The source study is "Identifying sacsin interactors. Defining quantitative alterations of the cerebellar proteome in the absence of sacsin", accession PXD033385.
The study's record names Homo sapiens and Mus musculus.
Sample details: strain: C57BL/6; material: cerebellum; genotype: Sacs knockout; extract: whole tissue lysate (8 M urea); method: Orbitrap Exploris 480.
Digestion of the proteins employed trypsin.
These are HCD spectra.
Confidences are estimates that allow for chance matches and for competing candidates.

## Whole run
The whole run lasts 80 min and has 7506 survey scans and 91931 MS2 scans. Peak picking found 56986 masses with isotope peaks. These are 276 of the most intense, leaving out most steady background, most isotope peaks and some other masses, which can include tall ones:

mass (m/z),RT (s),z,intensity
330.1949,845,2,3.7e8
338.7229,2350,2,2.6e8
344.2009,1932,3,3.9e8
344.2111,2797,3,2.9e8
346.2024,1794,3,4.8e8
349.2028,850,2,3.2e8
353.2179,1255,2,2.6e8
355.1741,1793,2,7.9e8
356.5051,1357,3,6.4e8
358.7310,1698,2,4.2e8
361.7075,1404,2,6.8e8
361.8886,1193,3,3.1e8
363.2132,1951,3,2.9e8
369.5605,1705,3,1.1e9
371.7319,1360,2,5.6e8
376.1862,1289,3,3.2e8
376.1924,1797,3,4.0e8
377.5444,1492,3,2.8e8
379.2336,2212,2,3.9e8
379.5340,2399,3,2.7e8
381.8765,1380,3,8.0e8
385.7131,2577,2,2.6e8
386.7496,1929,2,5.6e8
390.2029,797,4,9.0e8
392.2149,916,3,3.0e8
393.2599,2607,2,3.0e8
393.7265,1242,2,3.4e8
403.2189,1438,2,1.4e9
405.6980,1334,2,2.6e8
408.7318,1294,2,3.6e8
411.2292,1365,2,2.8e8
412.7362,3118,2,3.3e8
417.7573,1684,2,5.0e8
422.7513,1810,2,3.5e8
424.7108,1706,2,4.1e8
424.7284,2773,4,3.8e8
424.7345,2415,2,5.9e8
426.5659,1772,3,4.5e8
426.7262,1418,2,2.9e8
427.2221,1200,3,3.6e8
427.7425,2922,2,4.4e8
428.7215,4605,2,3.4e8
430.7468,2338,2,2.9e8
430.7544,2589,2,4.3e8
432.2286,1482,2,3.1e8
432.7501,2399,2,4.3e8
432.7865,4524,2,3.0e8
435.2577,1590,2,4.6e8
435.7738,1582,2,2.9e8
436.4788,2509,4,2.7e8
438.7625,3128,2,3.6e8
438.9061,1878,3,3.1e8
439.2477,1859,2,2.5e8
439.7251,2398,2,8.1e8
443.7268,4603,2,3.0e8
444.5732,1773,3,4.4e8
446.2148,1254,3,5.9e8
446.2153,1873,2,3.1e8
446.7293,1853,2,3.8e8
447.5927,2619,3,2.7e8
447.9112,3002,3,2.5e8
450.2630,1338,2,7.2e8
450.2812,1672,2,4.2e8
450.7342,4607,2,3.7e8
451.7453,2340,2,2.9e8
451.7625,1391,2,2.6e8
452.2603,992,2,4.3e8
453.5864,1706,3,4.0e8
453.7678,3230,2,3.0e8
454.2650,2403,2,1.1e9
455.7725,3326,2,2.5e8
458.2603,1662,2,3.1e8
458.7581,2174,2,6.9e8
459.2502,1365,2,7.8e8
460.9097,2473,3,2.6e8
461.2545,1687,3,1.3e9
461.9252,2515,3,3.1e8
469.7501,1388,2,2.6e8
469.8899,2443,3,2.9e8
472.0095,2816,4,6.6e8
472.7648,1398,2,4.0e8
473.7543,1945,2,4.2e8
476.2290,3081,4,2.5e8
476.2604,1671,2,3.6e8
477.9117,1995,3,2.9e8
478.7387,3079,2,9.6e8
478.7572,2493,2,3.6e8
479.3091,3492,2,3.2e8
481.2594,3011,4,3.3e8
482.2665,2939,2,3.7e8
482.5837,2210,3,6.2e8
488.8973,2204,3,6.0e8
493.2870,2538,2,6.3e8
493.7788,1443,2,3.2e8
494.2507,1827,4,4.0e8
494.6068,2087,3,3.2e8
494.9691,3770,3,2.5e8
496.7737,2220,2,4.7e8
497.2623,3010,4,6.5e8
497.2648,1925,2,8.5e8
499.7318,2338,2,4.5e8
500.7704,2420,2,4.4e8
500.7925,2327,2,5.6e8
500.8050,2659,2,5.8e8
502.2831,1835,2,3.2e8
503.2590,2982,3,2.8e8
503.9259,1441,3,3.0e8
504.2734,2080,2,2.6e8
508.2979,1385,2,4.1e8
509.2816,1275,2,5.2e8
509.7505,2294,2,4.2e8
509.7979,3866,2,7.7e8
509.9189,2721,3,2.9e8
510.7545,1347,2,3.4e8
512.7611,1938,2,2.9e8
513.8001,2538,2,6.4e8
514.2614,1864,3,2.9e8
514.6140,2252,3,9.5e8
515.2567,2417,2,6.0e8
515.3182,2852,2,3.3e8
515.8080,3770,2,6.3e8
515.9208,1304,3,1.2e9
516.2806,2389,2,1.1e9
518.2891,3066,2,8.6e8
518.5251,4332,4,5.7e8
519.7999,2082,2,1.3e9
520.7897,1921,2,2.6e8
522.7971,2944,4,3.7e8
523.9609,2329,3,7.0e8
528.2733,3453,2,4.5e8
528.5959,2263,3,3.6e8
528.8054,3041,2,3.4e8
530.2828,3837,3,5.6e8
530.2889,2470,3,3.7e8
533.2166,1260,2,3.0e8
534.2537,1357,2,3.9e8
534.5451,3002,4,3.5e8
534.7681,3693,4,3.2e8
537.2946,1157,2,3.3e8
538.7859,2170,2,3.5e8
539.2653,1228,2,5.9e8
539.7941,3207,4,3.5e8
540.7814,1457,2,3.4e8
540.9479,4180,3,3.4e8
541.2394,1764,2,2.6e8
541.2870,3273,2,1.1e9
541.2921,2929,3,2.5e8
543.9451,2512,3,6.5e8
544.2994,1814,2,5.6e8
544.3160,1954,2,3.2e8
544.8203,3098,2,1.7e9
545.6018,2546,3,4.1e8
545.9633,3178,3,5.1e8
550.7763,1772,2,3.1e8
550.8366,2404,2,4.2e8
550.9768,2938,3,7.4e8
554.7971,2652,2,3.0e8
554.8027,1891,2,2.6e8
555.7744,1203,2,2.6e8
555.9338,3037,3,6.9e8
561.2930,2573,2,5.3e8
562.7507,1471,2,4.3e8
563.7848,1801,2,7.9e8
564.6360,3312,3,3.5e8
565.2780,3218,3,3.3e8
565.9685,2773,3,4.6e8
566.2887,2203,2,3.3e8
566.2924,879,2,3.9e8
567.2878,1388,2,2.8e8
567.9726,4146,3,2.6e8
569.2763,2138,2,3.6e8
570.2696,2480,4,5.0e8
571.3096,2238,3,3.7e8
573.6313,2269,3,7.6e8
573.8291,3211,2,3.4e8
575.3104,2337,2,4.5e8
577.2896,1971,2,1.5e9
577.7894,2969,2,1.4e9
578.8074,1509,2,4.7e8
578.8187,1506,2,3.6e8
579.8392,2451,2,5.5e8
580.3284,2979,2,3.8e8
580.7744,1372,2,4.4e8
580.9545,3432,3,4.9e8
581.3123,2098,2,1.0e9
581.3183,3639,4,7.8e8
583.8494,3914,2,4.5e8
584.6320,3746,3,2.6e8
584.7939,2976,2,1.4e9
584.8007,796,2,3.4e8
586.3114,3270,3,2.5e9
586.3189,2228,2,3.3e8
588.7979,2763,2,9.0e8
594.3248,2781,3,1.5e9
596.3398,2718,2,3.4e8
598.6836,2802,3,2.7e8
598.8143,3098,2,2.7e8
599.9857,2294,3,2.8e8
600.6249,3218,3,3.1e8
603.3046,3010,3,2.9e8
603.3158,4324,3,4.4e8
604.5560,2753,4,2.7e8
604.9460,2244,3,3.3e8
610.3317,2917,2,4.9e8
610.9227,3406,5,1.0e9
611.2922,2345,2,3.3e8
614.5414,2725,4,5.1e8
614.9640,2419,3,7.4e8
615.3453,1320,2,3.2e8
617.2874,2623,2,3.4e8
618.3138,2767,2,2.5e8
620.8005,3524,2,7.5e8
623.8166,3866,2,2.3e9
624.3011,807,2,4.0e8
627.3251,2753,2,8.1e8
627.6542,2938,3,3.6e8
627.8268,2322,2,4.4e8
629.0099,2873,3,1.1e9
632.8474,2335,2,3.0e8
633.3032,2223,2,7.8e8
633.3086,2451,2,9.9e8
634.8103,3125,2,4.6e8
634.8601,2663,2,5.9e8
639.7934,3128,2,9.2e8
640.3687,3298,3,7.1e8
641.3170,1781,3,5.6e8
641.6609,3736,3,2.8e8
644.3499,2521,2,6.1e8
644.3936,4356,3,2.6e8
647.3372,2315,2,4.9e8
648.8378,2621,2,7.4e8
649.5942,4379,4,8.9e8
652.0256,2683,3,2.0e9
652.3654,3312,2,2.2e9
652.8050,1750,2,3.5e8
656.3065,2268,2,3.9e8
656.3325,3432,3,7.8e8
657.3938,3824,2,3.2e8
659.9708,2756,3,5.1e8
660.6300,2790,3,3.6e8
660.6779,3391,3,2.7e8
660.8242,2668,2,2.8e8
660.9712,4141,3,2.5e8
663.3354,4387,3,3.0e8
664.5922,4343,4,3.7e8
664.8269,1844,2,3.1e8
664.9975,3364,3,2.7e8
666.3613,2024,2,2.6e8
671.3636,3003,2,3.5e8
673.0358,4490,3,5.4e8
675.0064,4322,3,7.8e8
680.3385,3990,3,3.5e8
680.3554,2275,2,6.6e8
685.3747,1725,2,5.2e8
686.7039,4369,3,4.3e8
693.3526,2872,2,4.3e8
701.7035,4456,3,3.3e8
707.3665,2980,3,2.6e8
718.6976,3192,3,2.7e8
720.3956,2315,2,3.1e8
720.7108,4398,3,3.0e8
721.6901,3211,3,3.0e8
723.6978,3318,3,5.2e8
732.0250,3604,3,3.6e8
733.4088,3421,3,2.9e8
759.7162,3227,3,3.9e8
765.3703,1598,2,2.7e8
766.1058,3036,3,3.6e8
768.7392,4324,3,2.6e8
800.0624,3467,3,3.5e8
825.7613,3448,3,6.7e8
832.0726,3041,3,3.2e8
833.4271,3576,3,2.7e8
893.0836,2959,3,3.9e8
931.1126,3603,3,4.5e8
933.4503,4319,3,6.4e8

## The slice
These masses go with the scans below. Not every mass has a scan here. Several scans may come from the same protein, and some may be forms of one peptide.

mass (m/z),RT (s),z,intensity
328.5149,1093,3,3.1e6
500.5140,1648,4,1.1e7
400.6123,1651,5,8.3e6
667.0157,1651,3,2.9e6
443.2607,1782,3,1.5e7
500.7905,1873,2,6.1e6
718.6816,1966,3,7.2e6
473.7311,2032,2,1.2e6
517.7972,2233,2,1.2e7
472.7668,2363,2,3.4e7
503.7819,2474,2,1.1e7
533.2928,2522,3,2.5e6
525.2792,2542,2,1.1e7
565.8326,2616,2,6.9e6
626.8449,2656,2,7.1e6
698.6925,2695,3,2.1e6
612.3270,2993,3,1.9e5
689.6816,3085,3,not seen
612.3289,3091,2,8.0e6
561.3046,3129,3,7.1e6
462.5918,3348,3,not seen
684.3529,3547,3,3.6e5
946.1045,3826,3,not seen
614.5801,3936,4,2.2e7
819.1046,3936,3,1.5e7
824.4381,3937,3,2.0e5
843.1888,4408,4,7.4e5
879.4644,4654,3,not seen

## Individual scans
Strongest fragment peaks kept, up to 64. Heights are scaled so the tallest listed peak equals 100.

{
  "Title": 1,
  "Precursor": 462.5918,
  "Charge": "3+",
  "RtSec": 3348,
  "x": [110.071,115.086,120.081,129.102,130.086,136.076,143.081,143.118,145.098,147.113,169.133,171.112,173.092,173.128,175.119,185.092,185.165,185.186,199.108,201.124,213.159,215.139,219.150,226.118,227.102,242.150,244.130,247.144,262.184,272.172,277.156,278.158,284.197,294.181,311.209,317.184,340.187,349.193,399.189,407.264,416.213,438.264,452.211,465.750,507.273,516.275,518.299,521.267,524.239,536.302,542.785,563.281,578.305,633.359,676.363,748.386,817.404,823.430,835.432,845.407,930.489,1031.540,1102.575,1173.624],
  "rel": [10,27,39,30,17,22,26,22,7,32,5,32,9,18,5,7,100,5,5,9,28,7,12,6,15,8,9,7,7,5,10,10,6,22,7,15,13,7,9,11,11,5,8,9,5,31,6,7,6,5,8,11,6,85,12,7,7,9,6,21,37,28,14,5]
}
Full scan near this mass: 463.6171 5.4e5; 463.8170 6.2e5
Call: no reliable match

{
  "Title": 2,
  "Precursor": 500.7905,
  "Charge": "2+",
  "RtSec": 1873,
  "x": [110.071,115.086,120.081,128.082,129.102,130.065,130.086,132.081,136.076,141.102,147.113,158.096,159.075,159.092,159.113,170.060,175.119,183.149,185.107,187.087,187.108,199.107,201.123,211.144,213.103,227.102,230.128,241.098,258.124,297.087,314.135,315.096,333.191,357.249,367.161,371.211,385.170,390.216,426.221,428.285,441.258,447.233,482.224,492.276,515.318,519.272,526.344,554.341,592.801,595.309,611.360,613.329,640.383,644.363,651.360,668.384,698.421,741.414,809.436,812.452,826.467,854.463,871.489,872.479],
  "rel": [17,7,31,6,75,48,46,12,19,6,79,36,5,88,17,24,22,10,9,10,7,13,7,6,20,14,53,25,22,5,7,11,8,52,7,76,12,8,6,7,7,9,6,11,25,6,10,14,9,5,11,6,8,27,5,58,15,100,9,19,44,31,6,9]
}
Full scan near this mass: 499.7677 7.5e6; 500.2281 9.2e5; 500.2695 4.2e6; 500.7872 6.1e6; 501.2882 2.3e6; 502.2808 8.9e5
Call: RGNLLGGWK
Conf.: 90%
Protein: Cerebellin-3 (Cbln3, Q9JHG0)
Marked peaks: 129.102 [y(1)-H2O], 130.086 [y(1)-NH3], 147.113 [y(1)], 159.092 [imm(W)], 333.191 [y(2)], 390.216 [y(3)], 441.258 [b(4)], 447.233 [y(4)], 492.276 [precursor-NH3^2+], 526.344 [a(5)], 554.341 [b(5)], 611.360 [b(6)], 651.360 [b(7)-NH3], 668.384 [b(7)], 826.467 [a(8)], 854.463 [b(8)]

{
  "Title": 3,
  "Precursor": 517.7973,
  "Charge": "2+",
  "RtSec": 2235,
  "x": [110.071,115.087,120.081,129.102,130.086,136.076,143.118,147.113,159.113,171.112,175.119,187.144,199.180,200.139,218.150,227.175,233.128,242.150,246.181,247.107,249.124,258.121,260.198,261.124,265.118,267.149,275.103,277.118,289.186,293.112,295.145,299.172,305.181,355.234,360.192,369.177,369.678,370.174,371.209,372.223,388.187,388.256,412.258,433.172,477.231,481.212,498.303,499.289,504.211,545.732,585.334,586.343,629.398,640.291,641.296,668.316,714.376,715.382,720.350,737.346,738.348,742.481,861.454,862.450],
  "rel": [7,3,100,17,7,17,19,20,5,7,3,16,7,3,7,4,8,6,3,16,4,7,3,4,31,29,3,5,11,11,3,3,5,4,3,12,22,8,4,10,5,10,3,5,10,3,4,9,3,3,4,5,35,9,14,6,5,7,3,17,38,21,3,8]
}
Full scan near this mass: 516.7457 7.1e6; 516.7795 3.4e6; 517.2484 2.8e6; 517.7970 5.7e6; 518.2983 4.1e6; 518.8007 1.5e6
Call: EYIIQVAAK
Conf.: 99%
Protein: Ciliary neurotrophic factor receptor subunit alpha (Cntfr, O88507)
Marked peaks: 129.102 [y(1)-H2O], 130.086 [y(1)-NH3], 136.076 [imm(Y)], 147.113 [y(1)], 200.139 [y(2)-H2O], 218.150 [y(2)], 242.150 [internal VAA], 265.118 [a(2)], 275.103 [b(2)-H2O], 289.186 [y(3)], 293.112 [b(2)], 299.172 [internal QVA], 355.234 [internal IIQ], 388.187 [b(3)-H2O], 388.256 [y(4)], 412.258 [internal IQVA], 499.289 [y(5)-NH3], 629.398 [y(6)], 742.481 [y(7)]
Probably co-isolated: FFPYGDASK, charge 2, m/z 516.24; its peaks: 295.145 [b(2)], 305.181 [y(3)], 477.231 [y(5)], 640.291 [y(6)], 737.346 [y(7)]

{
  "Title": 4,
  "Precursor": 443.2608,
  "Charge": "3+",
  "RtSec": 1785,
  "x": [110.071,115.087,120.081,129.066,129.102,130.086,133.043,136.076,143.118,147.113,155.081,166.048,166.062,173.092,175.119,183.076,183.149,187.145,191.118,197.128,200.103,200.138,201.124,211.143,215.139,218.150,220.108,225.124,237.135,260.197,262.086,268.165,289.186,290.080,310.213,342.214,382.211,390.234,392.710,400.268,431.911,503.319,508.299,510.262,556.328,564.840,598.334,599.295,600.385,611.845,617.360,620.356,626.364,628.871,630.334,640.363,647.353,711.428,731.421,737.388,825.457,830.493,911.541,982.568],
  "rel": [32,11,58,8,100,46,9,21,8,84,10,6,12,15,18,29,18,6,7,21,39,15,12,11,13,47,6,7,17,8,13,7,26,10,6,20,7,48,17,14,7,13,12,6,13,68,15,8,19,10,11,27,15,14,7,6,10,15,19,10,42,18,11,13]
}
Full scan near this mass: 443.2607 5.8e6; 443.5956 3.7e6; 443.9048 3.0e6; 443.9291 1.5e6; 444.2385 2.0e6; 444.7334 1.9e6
Call: AQLRELNITAAK
Conf.: 99%
Protein: Small ribosomal subunit protein eS7 (Rps7, P62082)
Marked peaks: 129.102 [y(1)-H2O], 130.086 [y(1)-NH3], 147.113 [y(1)], 155.081 [internal TA-H2O], 173.092 [internal TA], 183.076 [b(2)-NH3], 187.145 [internal IT-CO], 197.128 [internal IT-H2O], 200.103 [b(2)], 200.138 [y(2)-H2O], 201.124 [y(2)-NH3], 215.139 [internal IT], 218.150 [y(2)], 289.186 [y(3)], 390.234 [y(4)], 503.319 [y(5)], 508.299 [y(9)^2+], 556.328 [y(10)-NH3^2+], 564.840 [y(10)^2+], 598.334 [b(5)], 617.360 [y(6)], 620.356 [y(11)-NH3^2+], 628.871 [y(11)^2+], 825.457 [b(7)]

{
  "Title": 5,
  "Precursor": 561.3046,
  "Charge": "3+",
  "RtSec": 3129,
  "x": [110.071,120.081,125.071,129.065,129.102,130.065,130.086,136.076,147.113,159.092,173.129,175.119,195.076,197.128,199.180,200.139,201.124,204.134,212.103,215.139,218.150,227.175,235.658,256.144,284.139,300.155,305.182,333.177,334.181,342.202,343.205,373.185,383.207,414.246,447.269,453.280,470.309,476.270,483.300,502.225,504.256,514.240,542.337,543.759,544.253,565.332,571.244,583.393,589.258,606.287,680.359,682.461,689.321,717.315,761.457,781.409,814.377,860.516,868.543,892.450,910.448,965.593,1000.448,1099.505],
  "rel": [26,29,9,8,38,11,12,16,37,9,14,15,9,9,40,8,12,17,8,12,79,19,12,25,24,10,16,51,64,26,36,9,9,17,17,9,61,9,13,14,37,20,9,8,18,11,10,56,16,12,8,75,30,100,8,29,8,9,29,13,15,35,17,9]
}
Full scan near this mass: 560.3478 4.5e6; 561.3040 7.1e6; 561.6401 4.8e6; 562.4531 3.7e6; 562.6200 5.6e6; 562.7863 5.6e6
Call: RTDESQPWVLPVVR
Conf.: 99%
Protein: Aspartate aminotransferase, cytoplasmic (Got1, P05201)
Marked peaks: 159.092 [imm(W)], 175.119 [y(1)], 235.658 [y(4)^2+], 373.185 [b(3)], 383.207 [internal PWV], 453.280 [y(4)-NH3], 470.309 [y(4)], 483.300 [y(8)^2+], 502.225 [b(4)], 571.244 [b(5)-H2O], 583.393 [y(5)], 589.258 [b(5)], 682.461 [y(6)], 689.321 [a(6)], 717.315 [b(6)], 814.377 [b(7)], 868.543 [y(7)], 965.593 [y(8)], 1000.448 [b(8)]

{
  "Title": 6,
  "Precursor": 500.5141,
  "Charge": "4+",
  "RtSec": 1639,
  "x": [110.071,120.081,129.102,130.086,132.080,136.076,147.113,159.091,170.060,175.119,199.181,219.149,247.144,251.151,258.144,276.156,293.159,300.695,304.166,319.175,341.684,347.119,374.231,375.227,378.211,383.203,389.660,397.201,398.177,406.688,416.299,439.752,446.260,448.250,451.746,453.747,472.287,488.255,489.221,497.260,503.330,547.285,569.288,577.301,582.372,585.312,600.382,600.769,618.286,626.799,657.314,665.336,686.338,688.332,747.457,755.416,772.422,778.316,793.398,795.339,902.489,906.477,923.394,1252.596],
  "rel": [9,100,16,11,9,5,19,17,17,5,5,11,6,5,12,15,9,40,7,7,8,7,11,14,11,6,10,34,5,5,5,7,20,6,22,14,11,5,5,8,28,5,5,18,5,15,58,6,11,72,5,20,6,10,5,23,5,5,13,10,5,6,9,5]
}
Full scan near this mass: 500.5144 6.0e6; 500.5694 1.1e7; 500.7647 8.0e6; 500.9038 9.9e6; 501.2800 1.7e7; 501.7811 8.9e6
Call: IEREHQISSGDFPSLRK
Conf.: 99%
Protein: EH domain-containing protein 1 (Ehd1, Q9WVK4)
Marked peaks: 110.071 [imm(H)], 120.081 [imm(F)], 129.102 [y(1)-H2O], 130.086 [y(1)-NH3], 147.113 [y(1)], 300.695 [y(5)^2+], 347.119 [internal SSGD], 374.231 [y(6)^2+], 397.201 [b(6)^2+], 416.299 [y(3)], 451.746 [y(8)-NH3^2+], 453.747 [b(7)^2+], 488.255 [b(8)-H2O^2+], 497.260 [b(8)^2+], 503.330 [y(4)], 547.285 [y(10)^2+], 569.288 [b(10)^2+], 582.372 [y(5)-H2O], 600.382 [y(5)], 618.286 [b(11)-NH3^2+], 626.799 [b(11)^2+], 665.336 [b(5)], 747.457 [y(6)], 793.398 [b(6)], 906.477 [b(7)], 1252.596 [b(11)]
Probably co-isolated: WLHNEDQMAVEK, charge 3, m/z 500.57; its peaks: 276.156 [y(2)], 375.227 [y(3)], 446.260 [y(4)], 577.301 [y(5)], 795.339 [b(6)]

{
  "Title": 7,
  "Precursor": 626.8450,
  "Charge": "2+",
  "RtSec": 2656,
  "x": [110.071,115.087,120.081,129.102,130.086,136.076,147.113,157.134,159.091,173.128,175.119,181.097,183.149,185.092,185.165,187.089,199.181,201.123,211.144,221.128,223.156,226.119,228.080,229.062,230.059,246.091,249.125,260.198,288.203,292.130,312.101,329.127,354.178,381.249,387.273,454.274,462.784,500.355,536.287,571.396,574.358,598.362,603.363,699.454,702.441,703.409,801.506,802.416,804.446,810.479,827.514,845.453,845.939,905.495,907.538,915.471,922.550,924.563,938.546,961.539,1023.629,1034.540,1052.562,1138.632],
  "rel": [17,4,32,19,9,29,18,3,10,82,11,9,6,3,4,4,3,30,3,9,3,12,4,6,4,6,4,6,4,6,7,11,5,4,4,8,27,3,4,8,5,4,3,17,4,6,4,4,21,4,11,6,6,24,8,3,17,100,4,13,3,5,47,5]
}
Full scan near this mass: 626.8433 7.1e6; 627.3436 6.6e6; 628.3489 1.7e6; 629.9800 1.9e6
Call: TVFTTENSILK
Conf.: 99%
Protein: CTP synthase 2 (Ctps2, P70303)
Marked peaks: 120.081 [imm(F)], 129.102 [y(1)-H2O], 130.086 [y(1)-NH3], 147.113 [y(1)], 173.128 [a(2)], 201.123 [b(2)], 260.198 [y(2)], 574.358 [y(5)], 804.446 [y(7)], 905.495 [y(8)], 1052.562 [y(9)]

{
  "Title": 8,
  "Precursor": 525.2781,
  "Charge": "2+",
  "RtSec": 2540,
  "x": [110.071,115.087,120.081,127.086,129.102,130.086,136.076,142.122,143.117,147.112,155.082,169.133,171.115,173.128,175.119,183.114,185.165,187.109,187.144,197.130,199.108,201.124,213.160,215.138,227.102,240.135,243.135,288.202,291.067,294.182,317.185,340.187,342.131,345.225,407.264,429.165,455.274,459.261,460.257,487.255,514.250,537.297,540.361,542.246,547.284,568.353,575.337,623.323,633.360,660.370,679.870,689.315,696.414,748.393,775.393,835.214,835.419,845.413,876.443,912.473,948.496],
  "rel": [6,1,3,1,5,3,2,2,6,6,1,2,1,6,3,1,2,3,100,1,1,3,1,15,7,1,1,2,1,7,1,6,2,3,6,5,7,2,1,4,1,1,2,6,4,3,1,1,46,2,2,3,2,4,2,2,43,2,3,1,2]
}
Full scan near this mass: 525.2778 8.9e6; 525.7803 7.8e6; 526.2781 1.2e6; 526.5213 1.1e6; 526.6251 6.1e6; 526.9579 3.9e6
Call: TLSDPELFK
Conf.: 99%
Protein: Aspartate aminotransferase, cytoplasmic (Got1, P05201)
Marked peaks: 120.081 [imm(F)], 129.102 [y(1)-H2O], 130.086 [y(1)-NH3], 147.112 [y(1)], 173.128 [internal LS-CO], 183.114 [internal LS-H2O], 187.144 [a(2)], 197.130 [b(2)-H2O], 199.108 [internal PE-CO], 201.124 [internal LS], 215.138 [b(2)], 227.102 [internal PE], 243.135 [internal EL], 294.182 [y(2)], 317.185 [y(5)^2+], 340.187 [internal PEL], 342.131 [internal DPE], 407.264 [y(3)], 487.255 [internal PELF], 514.250 [b(5)], 633.360 [y(5)], 748.393 [y(6)], 835.419 [y(7)], 948.496 [y(8)]

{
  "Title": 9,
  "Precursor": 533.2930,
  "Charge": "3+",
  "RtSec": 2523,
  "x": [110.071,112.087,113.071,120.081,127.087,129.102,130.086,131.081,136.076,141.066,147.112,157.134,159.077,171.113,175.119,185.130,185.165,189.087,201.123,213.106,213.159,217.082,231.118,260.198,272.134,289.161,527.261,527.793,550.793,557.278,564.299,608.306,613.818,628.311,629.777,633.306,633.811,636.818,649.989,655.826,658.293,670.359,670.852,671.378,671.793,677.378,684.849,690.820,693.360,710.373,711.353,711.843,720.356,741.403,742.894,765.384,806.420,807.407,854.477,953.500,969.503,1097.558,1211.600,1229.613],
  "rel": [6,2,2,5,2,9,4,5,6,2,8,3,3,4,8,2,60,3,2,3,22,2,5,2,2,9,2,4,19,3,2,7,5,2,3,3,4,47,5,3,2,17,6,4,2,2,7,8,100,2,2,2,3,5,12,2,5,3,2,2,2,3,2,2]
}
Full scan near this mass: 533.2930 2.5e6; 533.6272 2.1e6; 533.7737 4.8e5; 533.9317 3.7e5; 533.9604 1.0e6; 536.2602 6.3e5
Call: LVLGDNS[+27.9949]LAIRENR
Conf.: 90%
Protein: Aspartate aminotransferase, cytoplasmic (Got1, P05201)
Marked peaks: 112.087 [imm(R-NH3)], 157.134 [internal LA-CO], 171.113 [internal LG], 175.119 [y(1)], 185.130 [internal LA], 185.165 [a(2)], 213.159 [b(2)], 272.134 [y(2)-NH3], 289.161 [y(2)], 550.793 [y(9)^2+], 557.278 [y(4)-NH3], 608.306 [y(10)^2+], 628.311 [y(11)-NH3^2+], 636.818 [y(11)^2+], 670.359 [y(5)-NH3], 684.849 [y(12)-NH3^2+], 693.360 [y(12)^2+], 741.403 [y(6)-NH3], 742.894 [y(13)^2+], 854.477 [y(7)-NH3], 969.503 [y(8)-NH3]

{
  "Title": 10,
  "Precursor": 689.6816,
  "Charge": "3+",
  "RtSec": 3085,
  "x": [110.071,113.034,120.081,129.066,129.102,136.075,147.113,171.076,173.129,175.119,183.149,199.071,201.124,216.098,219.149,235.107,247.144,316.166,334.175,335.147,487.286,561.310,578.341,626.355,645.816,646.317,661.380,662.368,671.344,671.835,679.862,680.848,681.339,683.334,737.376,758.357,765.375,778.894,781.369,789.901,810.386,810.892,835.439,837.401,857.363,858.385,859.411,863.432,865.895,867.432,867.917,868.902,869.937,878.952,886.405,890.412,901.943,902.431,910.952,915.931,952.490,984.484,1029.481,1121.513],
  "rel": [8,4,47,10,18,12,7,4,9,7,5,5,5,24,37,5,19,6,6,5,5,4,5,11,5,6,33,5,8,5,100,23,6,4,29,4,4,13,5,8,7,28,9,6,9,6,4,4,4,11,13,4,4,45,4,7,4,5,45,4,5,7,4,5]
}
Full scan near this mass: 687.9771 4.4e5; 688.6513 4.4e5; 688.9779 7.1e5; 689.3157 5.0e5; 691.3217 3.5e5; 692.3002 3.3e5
Call: VFSLM[+15.9949]DPNSPERVAFVSR
Conf.: 90%
Protein: Golgi to ER traffic protein 4 homolog (Get4, Q9D1H7)
Marked peaks: 120.081 [imm(F)], 173.129 [internal SL-CO], 175.119 [y(1)], 201.124 [internal SL], 219.149 [a(2)], 235.107 [internal FS], 247.144 [b(2)], 316.166 [b(3)-H2O], 334.175 [b(3)], 561.310 [y(5)-H2O], 671.344 [y(12)-NH3^2+], 679.862 [y(12)^2+], 737.376 [y(13)^2+], 778.894 [y(14)-CH4SO^2+], 810.892 [y(14)^2+], 835.439 [y(15)-CH4SO^2+], 867.432 [y(15)^2+], 878.952 [y(16)-CH4SO^2+], 901.943 [y(16)-H2O^2+], 902.431 [y(16)-NH3^2+], 910.952 [y(16)^2+], 952.490 [y(17)-CH4SO^2+], 984.484 [y(17)^2+]

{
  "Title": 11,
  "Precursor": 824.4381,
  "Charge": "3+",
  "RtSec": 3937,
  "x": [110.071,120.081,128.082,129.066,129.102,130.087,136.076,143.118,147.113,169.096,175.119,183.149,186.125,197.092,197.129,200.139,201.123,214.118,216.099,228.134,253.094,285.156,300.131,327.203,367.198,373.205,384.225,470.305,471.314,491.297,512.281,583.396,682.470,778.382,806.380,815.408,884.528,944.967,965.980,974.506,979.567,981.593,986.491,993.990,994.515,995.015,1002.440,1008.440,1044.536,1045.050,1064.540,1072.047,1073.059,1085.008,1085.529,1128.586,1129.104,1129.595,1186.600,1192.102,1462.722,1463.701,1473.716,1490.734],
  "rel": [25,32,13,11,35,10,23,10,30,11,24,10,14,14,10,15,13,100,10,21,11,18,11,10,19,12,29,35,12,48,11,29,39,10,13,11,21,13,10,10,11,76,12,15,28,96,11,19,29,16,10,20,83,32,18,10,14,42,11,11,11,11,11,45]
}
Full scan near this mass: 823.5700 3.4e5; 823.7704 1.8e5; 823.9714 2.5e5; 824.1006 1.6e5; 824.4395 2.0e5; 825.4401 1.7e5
Compared with scan 5, this peptide measures about 789.40 Da heavier. Shared peaks include that scan's y(1), y(4), y(5) and y(6).
Call: VNLGVGAYRTDESQPW[+15.9949]VLPVVR
Conf.: 85%
Lower-ranked matches: none of these [15%]
Protein: Aspartate aminotransferase, cytoplasmic (Got1, P05201)
Marked peaks: 129.066 [internal GA], 136.076 [imm(Y)], 175.119 [y(1)], 186.125 [a(2)], 197.092 [b(2)-NH3], 197.129 [internal PV], 200.139 [internal NL-CO], 214.118 [b(2)], 216.099 [internal SQ], 228.134 [internal NL], 285.156 [internal NLG], 327.203 [b(3)], 367.198 [b(4)-NH3], 384.225 [b(4)], 470.305 [y(4)], 491.297 [y(8)^2+], 583.396 [y(5)], 682.470 [y(6)], 884.528 [y(7)], 944.967 [b(17)^2+], 981.593 [y(8)], 986.491 [y(17)-NH3^2+], 995.015 [y(17)^2+], 1044.536 [y(18)^2+], 1064.540 [y(19)-NH3^2+], 1073.059 [y(19)^2+], 1128.586 [b(11)-H2O], 1129.595 [y(20)^2+], 1186.600 [y(21)^2+], 1462.722 [a(14)], 1473.716 [b(14)-NH3], 1490.734 [b(14)]

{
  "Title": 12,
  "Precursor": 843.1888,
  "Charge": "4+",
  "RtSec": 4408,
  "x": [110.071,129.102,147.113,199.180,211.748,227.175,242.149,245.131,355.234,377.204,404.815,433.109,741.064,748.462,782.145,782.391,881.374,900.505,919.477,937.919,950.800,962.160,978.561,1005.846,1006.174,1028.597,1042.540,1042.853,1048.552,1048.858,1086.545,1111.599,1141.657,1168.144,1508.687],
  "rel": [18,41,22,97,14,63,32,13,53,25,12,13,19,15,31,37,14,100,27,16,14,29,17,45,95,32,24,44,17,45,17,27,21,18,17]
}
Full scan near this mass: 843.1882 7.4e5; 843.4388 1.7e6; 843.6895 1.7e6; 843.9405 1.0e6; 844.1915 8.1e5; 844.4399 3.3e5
Call: ILQMEEEYIHQLCEDIIQLKPDVVITEK
Conf.: 90%
Protein: T-complex protein 1 subunit gamma (Cct3, P80318)
Marked peaks: 110.071 [imm(H)], 129.102 [y(1)-H2O], 147.113 [y(1)], 199.180 [a(2)], 227.175 [b(2)], 242.149 [internal LQ], 355.234 [b(3)], 377.204 [y(3)], 741.064 [y(19)^3+], 748.462 [y(13)^2+], 900.505 [y(8)], 937.919 [b(15)^2+], 962.160 [y(24)^3+], 1005.846 [y(25)^3+], 1006.174 [y(25)^3+ isotope], 1028.597 [y(9)]

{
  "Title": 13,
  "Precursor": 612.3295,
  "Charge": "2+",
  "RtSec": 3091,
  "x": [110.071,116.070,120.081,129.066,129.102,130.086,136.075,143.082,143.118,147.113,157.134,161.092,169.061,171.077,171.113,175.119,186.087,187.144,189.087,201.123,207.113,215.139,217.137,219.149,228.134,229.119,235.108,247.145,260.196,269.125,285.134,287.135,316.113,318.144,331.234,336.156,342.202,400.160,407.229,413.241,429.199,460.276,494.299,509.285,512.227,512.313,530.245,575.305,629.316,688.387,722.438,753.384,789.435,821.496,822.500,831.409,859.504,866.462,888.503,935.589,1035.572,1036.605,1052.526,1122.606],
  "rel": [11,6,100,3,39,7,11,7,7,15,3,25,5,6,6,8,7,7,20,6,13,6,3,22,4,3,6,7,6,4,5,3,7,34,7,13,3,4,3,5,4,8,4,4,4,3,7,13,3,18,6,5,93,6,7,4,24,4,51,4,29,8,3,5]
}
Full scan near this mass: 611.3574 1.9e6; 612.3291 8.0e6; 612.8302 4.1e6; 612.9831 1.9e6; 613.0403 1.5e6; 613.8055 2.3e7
Call: TSFVTLDEAIK
Conf.: 99%
Protein: V-type proton ATPase subunit D (Atp6v1d, P57746)
Marked peaks: 120.081 [imm(F)], 129.102 [y(1)-H2O], 130.086 [y(1)-NH3], 147.113 [y(1)], 161.092 [a(2)], 171.077 [b(2)-H2O], 187.144 [internal TL-CO], 189.087 [b(2)], 201.123 [internal VT], 207.113 [internal SF-CO], 215.139 [internal TL], 219.149 [internal FV-CO], 229.119 [internal LD], 235.108 [internal SF], 247.145 [internal FV], 260.196 [y(2)], 316.113 [internal DEA], 318.144 [b(3)-H2O], 331.234 [y(3)], 336.156 [b(3)], 429.199 [internal LDEA], 460.276 [y(4)], 509.285 [y(9)-H2O^2+], 575.305 [y(5)], 688.387 [y(6)], 789.435 [y(7)], 888.503 [y(8)], 1035.572 [y(9)], 1122.606 [y(10)]

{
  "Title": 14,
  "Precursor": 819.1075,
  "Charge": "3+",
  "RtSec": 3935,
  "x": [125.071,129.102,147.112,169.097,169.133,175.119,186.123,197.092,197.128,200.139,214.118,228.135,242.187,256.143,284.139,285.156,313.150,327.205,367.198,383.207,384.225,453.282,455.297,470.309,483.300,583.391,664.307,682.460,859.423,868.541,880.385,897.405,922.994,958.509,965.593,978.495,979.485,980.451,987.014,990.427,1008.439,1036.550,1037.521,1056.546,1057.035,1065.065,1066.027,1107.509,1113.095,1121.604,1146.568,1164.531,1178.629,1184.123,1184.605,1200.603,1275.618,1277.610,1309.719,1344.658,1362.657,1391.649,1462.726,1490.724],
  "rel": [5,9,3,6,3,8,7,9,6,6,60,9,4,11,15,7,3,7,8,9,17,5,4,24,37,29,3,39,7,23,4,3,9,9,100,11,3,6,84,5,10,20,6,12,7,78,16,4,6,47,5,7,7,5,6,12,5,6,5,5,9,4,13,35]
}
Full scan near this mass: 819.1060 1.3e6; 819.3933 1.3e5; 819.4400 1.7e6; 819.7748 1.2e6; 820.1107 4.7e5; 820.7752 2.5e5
Compared with scan 11, the neutral mass is about 15.99 Da lighter. Shared peaks include scan 11's b(2), b(3), b(4), b(14), y(1), y(4), y(5) and y(6). Shifted by that mass, divided by the ion's charge: that scan's y(7) to 868.541, y(8) to 965.593, y(17)^2+ to 987.014, y(18)^2+ to 1036.550, y(19)^2+ to 1065.065.
Call: VNLGVGAYRTDESQPWVLPVVR
Conf.: 99%
Protein: Aspartate aminotransferase, cytoplasmic (Got1, P05201)
Marked peaks: 169.133 [internal PV-CO], 175.119 [y(1)], 186.123 [a(2)], 197.092 [b(2)-NH3], 197.128 [internal PV], 200.139 [internal NL-CO], 214.118 [b(2)], 228.135 [internal NL], 256.143 [internal PW-CO], 284.139 [internal PW], 285.156 [internal NLG], 313.150 [internal SQP], 327.205 [b(3)], 367.198 [b(4)-NH3], 383.207 [internal PWV], 384.225 [b(4)], 453.282 [y(4)-NH3], 455.297 [a(5)], 470.309 [y(4)], 483.300 [b(5)], 583.391 [y(5)], 682.460 [y(6)], 868.541 [y(7)], 922.994 [y(15)^2+], 958.509 [y(16)^2+], 965.593 [y(8)], 978.495 [y(17)-NH3^2+], 987.014 [y(17)^2+], 1036.550 [y(18)^2+], 1056.546 [y(19)-NH3^2+], 1065.065 [y(19)^2+], 1113.095 [y(20)-NH3^2+], 1121.604 [y(20)^2+], 1178.629 [y(21)^2+], 1275.618 [b(12)], 1309.719 [y(11)], 1344.658 [b(13)-H2O], 1362.657 [b(13)], 1462.726 [a(14)], 1490.724 [b(14)]

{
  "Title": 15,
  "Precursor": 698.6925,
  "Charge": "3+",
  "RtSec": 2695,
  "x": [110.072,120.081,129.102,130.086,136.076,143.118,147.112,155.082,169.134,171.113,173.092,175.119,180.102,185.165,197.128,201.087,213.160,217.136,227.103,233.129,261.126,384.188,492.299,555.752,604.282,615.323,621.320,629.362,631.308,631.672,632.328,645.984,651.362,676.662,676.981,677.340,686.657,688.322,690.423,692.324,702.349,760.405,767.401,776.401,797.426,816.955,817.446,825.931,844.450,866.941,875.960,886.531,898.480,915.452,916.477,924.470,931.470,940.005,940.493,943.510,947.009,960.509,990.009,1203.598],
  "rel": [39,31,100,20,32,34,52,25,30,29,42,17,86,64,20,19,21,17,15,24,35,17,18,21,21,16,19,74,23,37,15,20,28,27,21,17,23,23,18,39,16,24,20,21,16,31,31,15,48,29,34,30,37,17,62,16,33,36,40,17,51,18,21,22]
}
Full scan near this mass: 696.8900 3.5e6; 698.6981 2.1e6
Call: LM[+15.9949]VMVRQEESLMPSQAVK as its M+2 isotope
Conf.: 90%
Protein: EH domain-containing protein 1 (Ehd1, Q9WVK4)
Marked peaks: 129.102 [y(1)-H2O], 130.086 [y(1)-NH3], 147.112 [y(1)], 197.128 [b(2)-CH4SO], 233.129 [a(2)], 261.126 [b(2)], 384.188 [internal PSQA], 629.362 [y(6)], 760.405 [y(7)], 866.941 [y(15)^2+], 915.452 [b(16)-NH3^2+], 916.477 [y(16)^2+], 943.510 [y(9)-NH3], 960.509 [y(9)], 990.009 [y(17)^2+]

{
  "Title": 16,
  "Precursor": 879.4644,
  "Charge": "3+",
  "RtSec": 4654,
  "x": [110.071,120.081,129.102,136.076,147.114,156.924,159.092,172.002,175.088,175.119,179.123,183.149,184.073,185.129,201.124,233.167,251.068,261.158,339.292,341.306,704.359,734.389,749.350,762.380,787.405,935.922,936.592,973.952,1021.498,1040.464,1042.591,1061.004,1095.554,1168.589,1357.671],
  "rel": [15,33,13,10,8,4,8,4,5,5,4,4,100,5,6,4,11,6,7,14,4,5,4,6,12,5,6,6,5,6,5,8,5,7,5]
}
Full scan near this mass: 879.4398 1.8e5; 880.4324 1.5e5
Call: unidentified

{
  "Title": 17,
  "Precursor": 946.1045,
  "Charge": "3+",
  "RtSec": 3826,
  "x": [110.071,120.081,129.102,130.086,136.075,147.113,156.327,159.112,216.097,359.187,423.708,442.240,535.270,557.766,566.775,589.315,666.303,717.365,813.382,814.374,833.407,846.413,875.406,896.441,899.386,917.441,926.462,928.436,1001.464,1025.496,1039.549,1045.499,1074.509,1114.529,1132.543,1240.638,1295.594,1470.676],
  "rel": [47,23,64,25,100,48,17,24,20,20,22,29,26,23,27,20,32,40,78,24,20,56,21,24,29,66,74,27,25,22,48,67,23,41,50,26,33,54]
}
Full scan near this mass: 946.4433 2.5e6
Call: RAVDFQEAQSYADDNSLLFMETSAK
Conf.: 99%
Protein: Ras-related protein Rab-5A (Rab5a, Q9CQD1)
Marked peaks: 120.081 [imm(F)], 129.102 [y(1)-H2O], 130.086 [y(1)-NH3], 136.075 [imm(Y)], 147.113 [y(1)], 216.097 [internal QS], 359.187 [b(6)^2+], 423.708 [b(7)^2+], 442.240 [b(4)], 535.270 [y(5)], 557.766 [b(10)-H2O^2+], 566.775 [b(10)^2+], 589.315 [b(5)], 666.303 [y(6)], 717.365 [b(6)], 813.382 [y(7)], 846.413 [b(7)], 899.386 [b(16)^2+], 917.441 [b(8)], 926.462 [y(8)], 1039.549 [y(9)], 1045.499 [b(9)], 1114.529 [b(10)-H2O], 1132.543 [b(10)], 1240.638 [y(11)], 1295.594 [b(11)], 1470.676 [y(13)]

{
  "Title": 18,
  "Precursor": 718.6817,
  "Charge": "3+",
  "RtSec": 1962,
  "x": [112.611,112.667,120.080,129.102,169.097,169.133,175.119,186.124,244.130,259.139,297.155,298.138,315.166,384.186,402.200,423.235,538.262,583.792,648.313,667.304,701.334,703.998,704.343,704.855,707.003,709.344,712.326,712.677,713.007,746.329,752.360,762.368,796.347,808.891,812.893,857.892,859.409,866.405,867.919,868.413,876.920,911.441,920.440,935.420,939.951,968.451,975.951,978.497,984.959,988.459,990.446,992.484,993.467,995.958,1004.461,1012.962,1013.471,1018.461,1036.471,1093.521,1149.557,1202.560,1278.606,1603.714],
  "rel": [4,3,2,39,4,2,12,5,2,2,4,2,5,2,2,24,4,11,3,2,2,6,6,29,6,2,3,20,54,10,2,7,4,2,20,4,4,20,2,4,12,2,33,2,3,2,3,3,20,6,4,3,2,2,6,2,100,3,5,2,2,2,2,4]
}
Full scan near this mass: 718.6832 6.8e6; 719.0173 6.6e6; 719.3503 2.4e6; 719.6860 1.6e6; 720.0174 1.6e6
Call: KGESQTDIEITREEDFTR
Conf.: 99%
Protein: T-complex protein 1 subunit gamma (Cct3, P80318)
Marked peaks: 120.080 [imm(F)], 169.097 [b(2)-NH3], 175.119 [y(1)], 186.124 [b(2)], 259.139 [y(2)-NH3], 297.155 [b(3)-H2O], 298.138 [b(3)-NH3], 315.166 [b(3)], 384.186 [b(4)-H2O], 402.200 [b(4)], 423.235 [y(3)], 538.262 [y(4)], 583.792 [y(9)^2+], 648.313 [y(10)^2+], 667.304 [y(5)], 704.855 [y(11)^2+], 712.677 [precursor-H2O^3+], 713.007 [precursor-NH3^3+], 746.329 [b(7)], 762.368 [y(12)^2+], 796.347 [y(6)], 808.891 [b(14)^2+], 812.893 [y(13)^2+], 857.892 [b(15)-NH3^2+], 859.409 [b(8)], 866.405 [b(15)^2+], 867.919 [y(14)-H2O^2+], 868.413 [y(14)-NH3^2+], 876.920 [y(14)^2+], 911.441 [y(15)-H2O^2+], 920.440 [y(15)^2+], 935.420 [y(7)-NH3], 975.951 [y(16)-H2O^2+], 984.959 [y(16)^2+], 988.459 [b(9)], 1004.461 [y(17)-H2O^2+], 1013.471 [y(17)^2+], 1036.471 [y(8)-NH3], 1149.557 [y(9)-NH3], 1278.606 [y(10)-NH3]

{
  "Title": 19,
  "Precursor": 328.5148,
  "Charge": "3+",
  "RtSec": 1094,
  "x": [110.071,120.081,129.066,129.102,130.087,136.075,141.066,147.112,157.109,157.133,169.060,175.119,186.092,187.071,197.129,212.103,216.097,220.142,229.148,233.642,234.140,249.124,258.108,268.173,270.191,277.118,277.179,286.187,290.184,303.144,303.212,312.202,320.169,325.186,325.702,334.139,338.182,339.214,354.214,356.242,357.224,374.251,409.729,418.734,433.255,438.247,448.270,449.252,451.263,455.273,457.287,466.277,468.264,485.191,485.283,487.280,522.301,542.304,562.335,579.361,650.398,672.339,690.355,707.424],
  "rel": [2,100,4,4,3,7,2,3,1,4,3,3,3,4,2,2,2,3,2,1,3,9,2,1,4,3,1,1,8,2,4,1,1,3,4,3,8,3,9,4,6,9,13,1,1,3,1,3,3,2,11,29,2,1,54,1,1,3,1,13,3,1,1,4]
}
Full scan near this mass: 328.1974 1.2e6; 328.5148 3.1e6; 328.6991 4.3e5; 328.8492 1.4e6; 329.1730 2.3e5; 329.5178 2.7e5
Call: FEGAIYRK
Conf.: 99%
Protein: Trifunctional purine biosynthetic protein adenosine-3 (Gart, Q64737)
Marked peaks: 120.081 [imm(F)], 129.066 [internal GA], 129.102 [y(1)-H2O], 130.087 [y(1)-NH3], 136.075 [imm(Y)], 147.112 [y(1)], 169.060 [internal EG-H2O], 187.071 [internal EG], 233.642 [y(3)^2+], 249.124 [a(2)], 258.108 [internal EGA], 277.118 [b(2)], 286.187 [y(2)-NH3], 290.184 [y(4)^2+], 303.212 [y(2)], 320.169 [internal YR], 325.702 [y(5)^2+], 334.139 [b(3)], 354.214 [y(6)^2+], 409.729 [y(7)-H2O^2+], 418.734 [y(7)^2+], 433.255 [internal IYR], 449.252 [y(3)-NH3], 466.277 [y(3)], 562.335 [y(4)-NH3], 579.361 [y(4)], 650.398 [y(5)], 707.424 [y(6)]

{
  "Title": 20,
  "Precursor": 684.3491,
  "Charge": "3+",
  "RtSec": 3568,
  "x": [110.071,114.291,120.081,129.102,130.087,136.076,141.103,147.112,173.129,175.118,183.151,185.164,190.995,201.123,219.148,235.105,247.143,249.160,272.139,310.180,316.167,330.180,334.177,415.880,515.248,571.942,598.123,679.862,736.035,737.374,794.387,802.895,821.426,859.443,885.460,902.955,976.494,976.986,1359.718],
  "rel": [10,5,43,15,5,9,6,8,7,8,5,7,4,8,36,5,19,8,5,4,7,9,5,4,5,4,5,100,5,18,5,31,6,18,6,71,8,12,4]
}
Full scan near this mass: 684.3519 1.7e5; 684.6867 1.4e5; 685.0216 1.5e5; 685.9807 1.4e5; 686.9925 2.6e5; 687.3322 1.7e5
Compared with scan 10, this peptide measures about 16.00 Da lighter. The peaks in common include that scan's b(2), b(3), y(1), y(12)^2+ and y(13)^2+. Moved by the same mass, divided by the ion's charge: scan 10's y(14)^2+ to 802.895, y(15)^2+ to 859.443, y(16)^2+ to 902.955, y(17)^2+ to 976.494.
Call: VFSLMDPNSPERVAFVSR
Conf.: 90%
Protein: Golgi to ER traffic protein 4 homolog (Get4, Q9D1H7)
Marked peaks: 120.081 [imm(F)], 173.129 [internal SL-CO], 175.118 [y(1)], 201.123 [internal SL], 219.148 [a(2)], 235.105 [internal FS], 247.143 [b(2)], 316.167 [b(3)-H2O], 334.177 [b(3)], 679.862 [y(12)^2+], 737.374 [y(13)^2+], 794.387 [y(14)-NH3^2+], 802.895 [y(14)^2+], 859.443 [y(15)^2+], 902.955 [y(16)^2+], 976.494 [y(17)^2+]

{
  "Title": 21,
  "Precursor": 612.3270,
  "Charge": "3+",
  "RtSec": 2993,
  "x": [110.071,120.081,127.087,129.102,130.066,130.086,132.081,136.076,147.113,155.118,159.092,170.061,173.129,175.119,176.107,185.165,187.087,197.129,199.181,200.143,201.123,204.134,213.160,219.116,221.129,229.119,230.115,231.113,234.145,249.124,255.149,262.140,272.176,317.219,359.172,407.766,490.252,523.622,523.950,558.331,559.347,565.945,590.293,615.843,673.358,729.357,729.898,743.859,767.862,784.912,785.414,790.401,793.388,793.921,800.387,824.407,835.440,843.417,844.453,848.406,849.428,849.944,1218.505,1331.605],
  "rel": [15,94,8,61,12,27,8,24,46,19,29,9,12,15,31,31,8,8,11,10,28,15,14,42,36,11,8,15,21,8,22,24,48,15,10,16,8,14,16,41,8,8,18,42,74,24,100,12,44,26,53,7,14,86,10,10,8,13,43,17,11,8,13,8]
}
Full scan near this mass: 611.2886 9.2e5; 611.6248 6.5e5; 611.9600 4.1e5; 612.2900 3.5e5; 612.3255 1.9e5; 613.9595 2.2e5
Call: FTQLDDSVDRVGLITR
Conf.: 99%
Protein: Nitric oxide synthase-interacting protein (Nosip, Q9D6T0)
Marked peaks: 120.081 [imm(F)], 175.119 [y(1)], 201.123 [internal LD-CO], 221.129 [a(2)], 229.119 [internal LD], 230.115 [internal TQ], 231.113 [b(2)-H2O], 249.124 [b(2)], 359.172 [b(3)-H2O], 407.766 [y(7)^2+], 558.331 [y(10)^2+], 615.843 [y(11)^2+], 673.358 [y(12)^2+], 729.898 [y(13)^2+], 785.414 [y(14)-NH3^2+], 793.921 [y(14)^2+], 835.440 [y(15)-H2O^2+], 844.453 [y(15)^2+]

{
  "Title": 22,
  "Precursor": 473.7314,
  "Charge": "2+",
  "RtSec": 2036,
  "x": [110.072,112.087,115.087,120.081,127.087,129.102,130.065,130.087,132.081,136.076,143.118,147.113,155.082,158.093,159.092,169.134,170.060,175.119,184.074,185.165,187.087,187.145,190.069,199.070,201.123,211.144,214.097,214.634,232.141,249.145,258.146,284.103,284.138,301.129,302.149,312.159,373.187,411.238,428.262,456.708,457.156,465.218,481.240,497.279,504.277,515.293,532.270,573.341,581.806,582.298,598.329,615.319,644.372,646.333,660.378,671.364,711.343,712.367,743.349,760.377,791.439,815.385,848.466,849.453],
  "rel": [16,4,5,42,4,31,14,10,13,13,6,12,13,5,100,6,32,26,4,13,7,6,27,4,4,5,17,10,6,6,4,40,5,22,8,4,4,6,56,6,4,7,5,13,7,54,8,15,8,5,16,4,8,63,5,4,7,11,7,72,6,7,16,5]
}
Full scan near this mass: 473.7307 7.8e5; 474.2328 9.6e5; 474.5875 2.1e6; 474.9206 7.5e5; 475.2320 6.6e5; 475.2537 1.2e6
Call: WNMSPVGR
Conf.: 99%
Protein: Cytochrome c oxidase subunit 7B, mitochondrial (Cox7b, P56393)
Marked peaks: 112.087 [imm(R-NH3)], 158.093 [y(1)-NH3], 159.092 [imm(W)], 175.119 [y(1)], 214.634 [y(4)^2+], 232.141 [y(2)], 249.145 [y(5)-H2O^2+], 284.103 [b(2)-NH3], 301.129 [b(2)], 411.238 [y(4)-NH3], 428.262 [y(4)], 465.218 [precursor-NH3^2+], 497.279 [y(5)-H2O], 515.293 [y(5)], 646.333 [y(6)], 743.349 [y(7)-NH3], 760.377 [y(7)]

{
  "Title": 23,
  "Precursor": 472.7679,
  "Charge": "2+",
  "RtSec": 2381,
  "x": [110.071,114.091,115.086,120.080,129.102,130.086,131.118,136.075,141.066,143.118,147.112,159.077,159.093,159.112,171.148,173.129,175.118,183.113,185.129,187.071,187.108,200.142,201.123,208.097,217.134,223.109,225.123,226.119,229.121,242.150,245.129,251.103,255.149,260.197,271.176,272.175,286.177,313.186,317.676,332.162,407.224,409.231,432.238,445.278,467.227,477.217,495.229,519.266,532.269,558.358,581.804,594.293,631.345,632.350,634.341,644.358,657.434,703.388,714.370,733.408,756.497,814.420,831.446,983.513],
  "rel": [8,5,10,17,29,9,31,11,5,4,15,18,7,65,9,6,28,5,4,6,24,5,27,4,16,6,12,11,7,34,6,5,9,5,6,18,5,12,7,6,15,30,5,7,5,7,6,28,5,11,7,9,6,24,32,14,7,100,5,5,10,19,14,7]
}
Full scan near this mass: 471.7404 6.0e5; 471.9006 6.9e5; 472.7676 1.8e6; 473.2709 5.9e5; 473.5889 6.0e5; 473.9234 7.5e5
Call: LQAISWAR
Conf.: 99%
Protein: CTP synthase 2 (Ctps2, P70303)
Marked peaks: 159.093 [imm(W)], 175.118 [y(1)], 225.123 [b(2)-NH3], 242.150 [b(2)], 313.186 [b(3)], 407.224 [y(7)-H2O^2+], 432.238 [y(3)], 519.266 [y(4)], 632.350 [y(5)], 703.388 [y(6)], 814.420 [y(7)-NH3], 831.446 [y(7)]

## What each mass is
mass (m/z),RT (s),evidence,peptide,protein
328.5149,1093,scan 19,FEGAIYRK,Gart
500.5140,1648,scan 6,IEREHQISSGDFPSLRK,Ehd1
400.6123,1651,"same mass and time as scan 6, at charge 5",IEREHQISSGDFPSLRK,Ehd1
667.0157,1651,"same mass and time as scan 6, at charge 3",IEREHQISSGDFPSLRK,Ehd1
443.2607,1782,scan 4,AQLRELNITAAK,Rps7
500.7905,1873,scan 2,RGNLLGGWK,Cbln3
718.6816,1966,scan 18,KGESQTDIEITREEDFTR,Cct3
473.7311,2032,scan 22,WNMSPVGR,Cox7b
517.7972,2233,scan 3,EYIIQVAAK,Cntfr
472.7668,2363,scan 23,LQAISWAR,Ctps2
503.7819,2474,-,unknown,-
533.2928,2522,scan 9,LVLGDNS[+27.9949]LAIRENR,Got1
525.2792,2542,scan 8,TLSDPELFK,Got1
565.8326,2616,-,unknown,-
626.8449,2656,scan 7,TVFTTENSILK,Ctps2
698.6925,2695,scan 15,LM[+15.9949]VMVRQEESLMPSQAVK as its M+2 isotope,Ehd1
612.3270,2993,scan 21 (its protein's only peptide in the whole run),FTQLDDSVDRVGLITR,Nosip (rests on one peptide)
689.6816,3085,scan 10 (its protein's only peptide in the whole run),VFSLM[+15.9949]DPNSPERVAFVSR,Get4 (rests on one peptide)
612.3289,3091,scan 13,TSFVTLDEAIK,Atp6v1d
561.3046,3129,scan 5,RTDESQPWVLPVVR,Got1
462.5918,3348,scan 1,unknown,-
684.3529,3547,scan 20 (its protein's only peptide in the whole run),VFSLMDPNSPERVAFVSR,Get4 (rests on one peptide)
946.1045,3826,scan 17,RAVDFQEAQSYADDNSLLFMETSAK,Rab5a
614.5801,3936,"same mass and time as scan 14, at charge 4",VNLGVGAYRTDESQPWVLPVVR,Got1
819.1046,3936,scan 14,VNLGVGAYRTDESQPWVLPVVR,Got1
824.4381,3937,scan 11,VNLGVGAYRTDESQPW[+15.9949]VLPVVR,Got1
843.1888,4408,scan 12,ILQMEEEYIHQLCEDIIQLKPDVVITEK,Cct3
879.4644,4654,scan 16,unknown,-

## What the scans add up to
- Scans 5, 8, 9, 11 and 14: 4 peptides of Aspartate aminotransferase, cytoplasmic (Got1, P05201). These scans cover residues 34-55, 87-100 and 310-318 of its 413 residues.
- Scans 6 and 15: 2 peptides of EH domain-containing protein 1 (Ehd1, Q9WVK4). These scans cover residues 342-358 and 393-410 of its 534 residues.
- Scans 7 and 23: 2 peptides of CTP synthase 2 (Ctps2, P70303). These scans cover residues 382-389 and 455-465 of its 586 residues.
- Scans 12 and 18: 2 peptides of T-complex protein 1 subunit gamma (Cct3, P80318). These scans cover residues 249-294 of its 545 residues.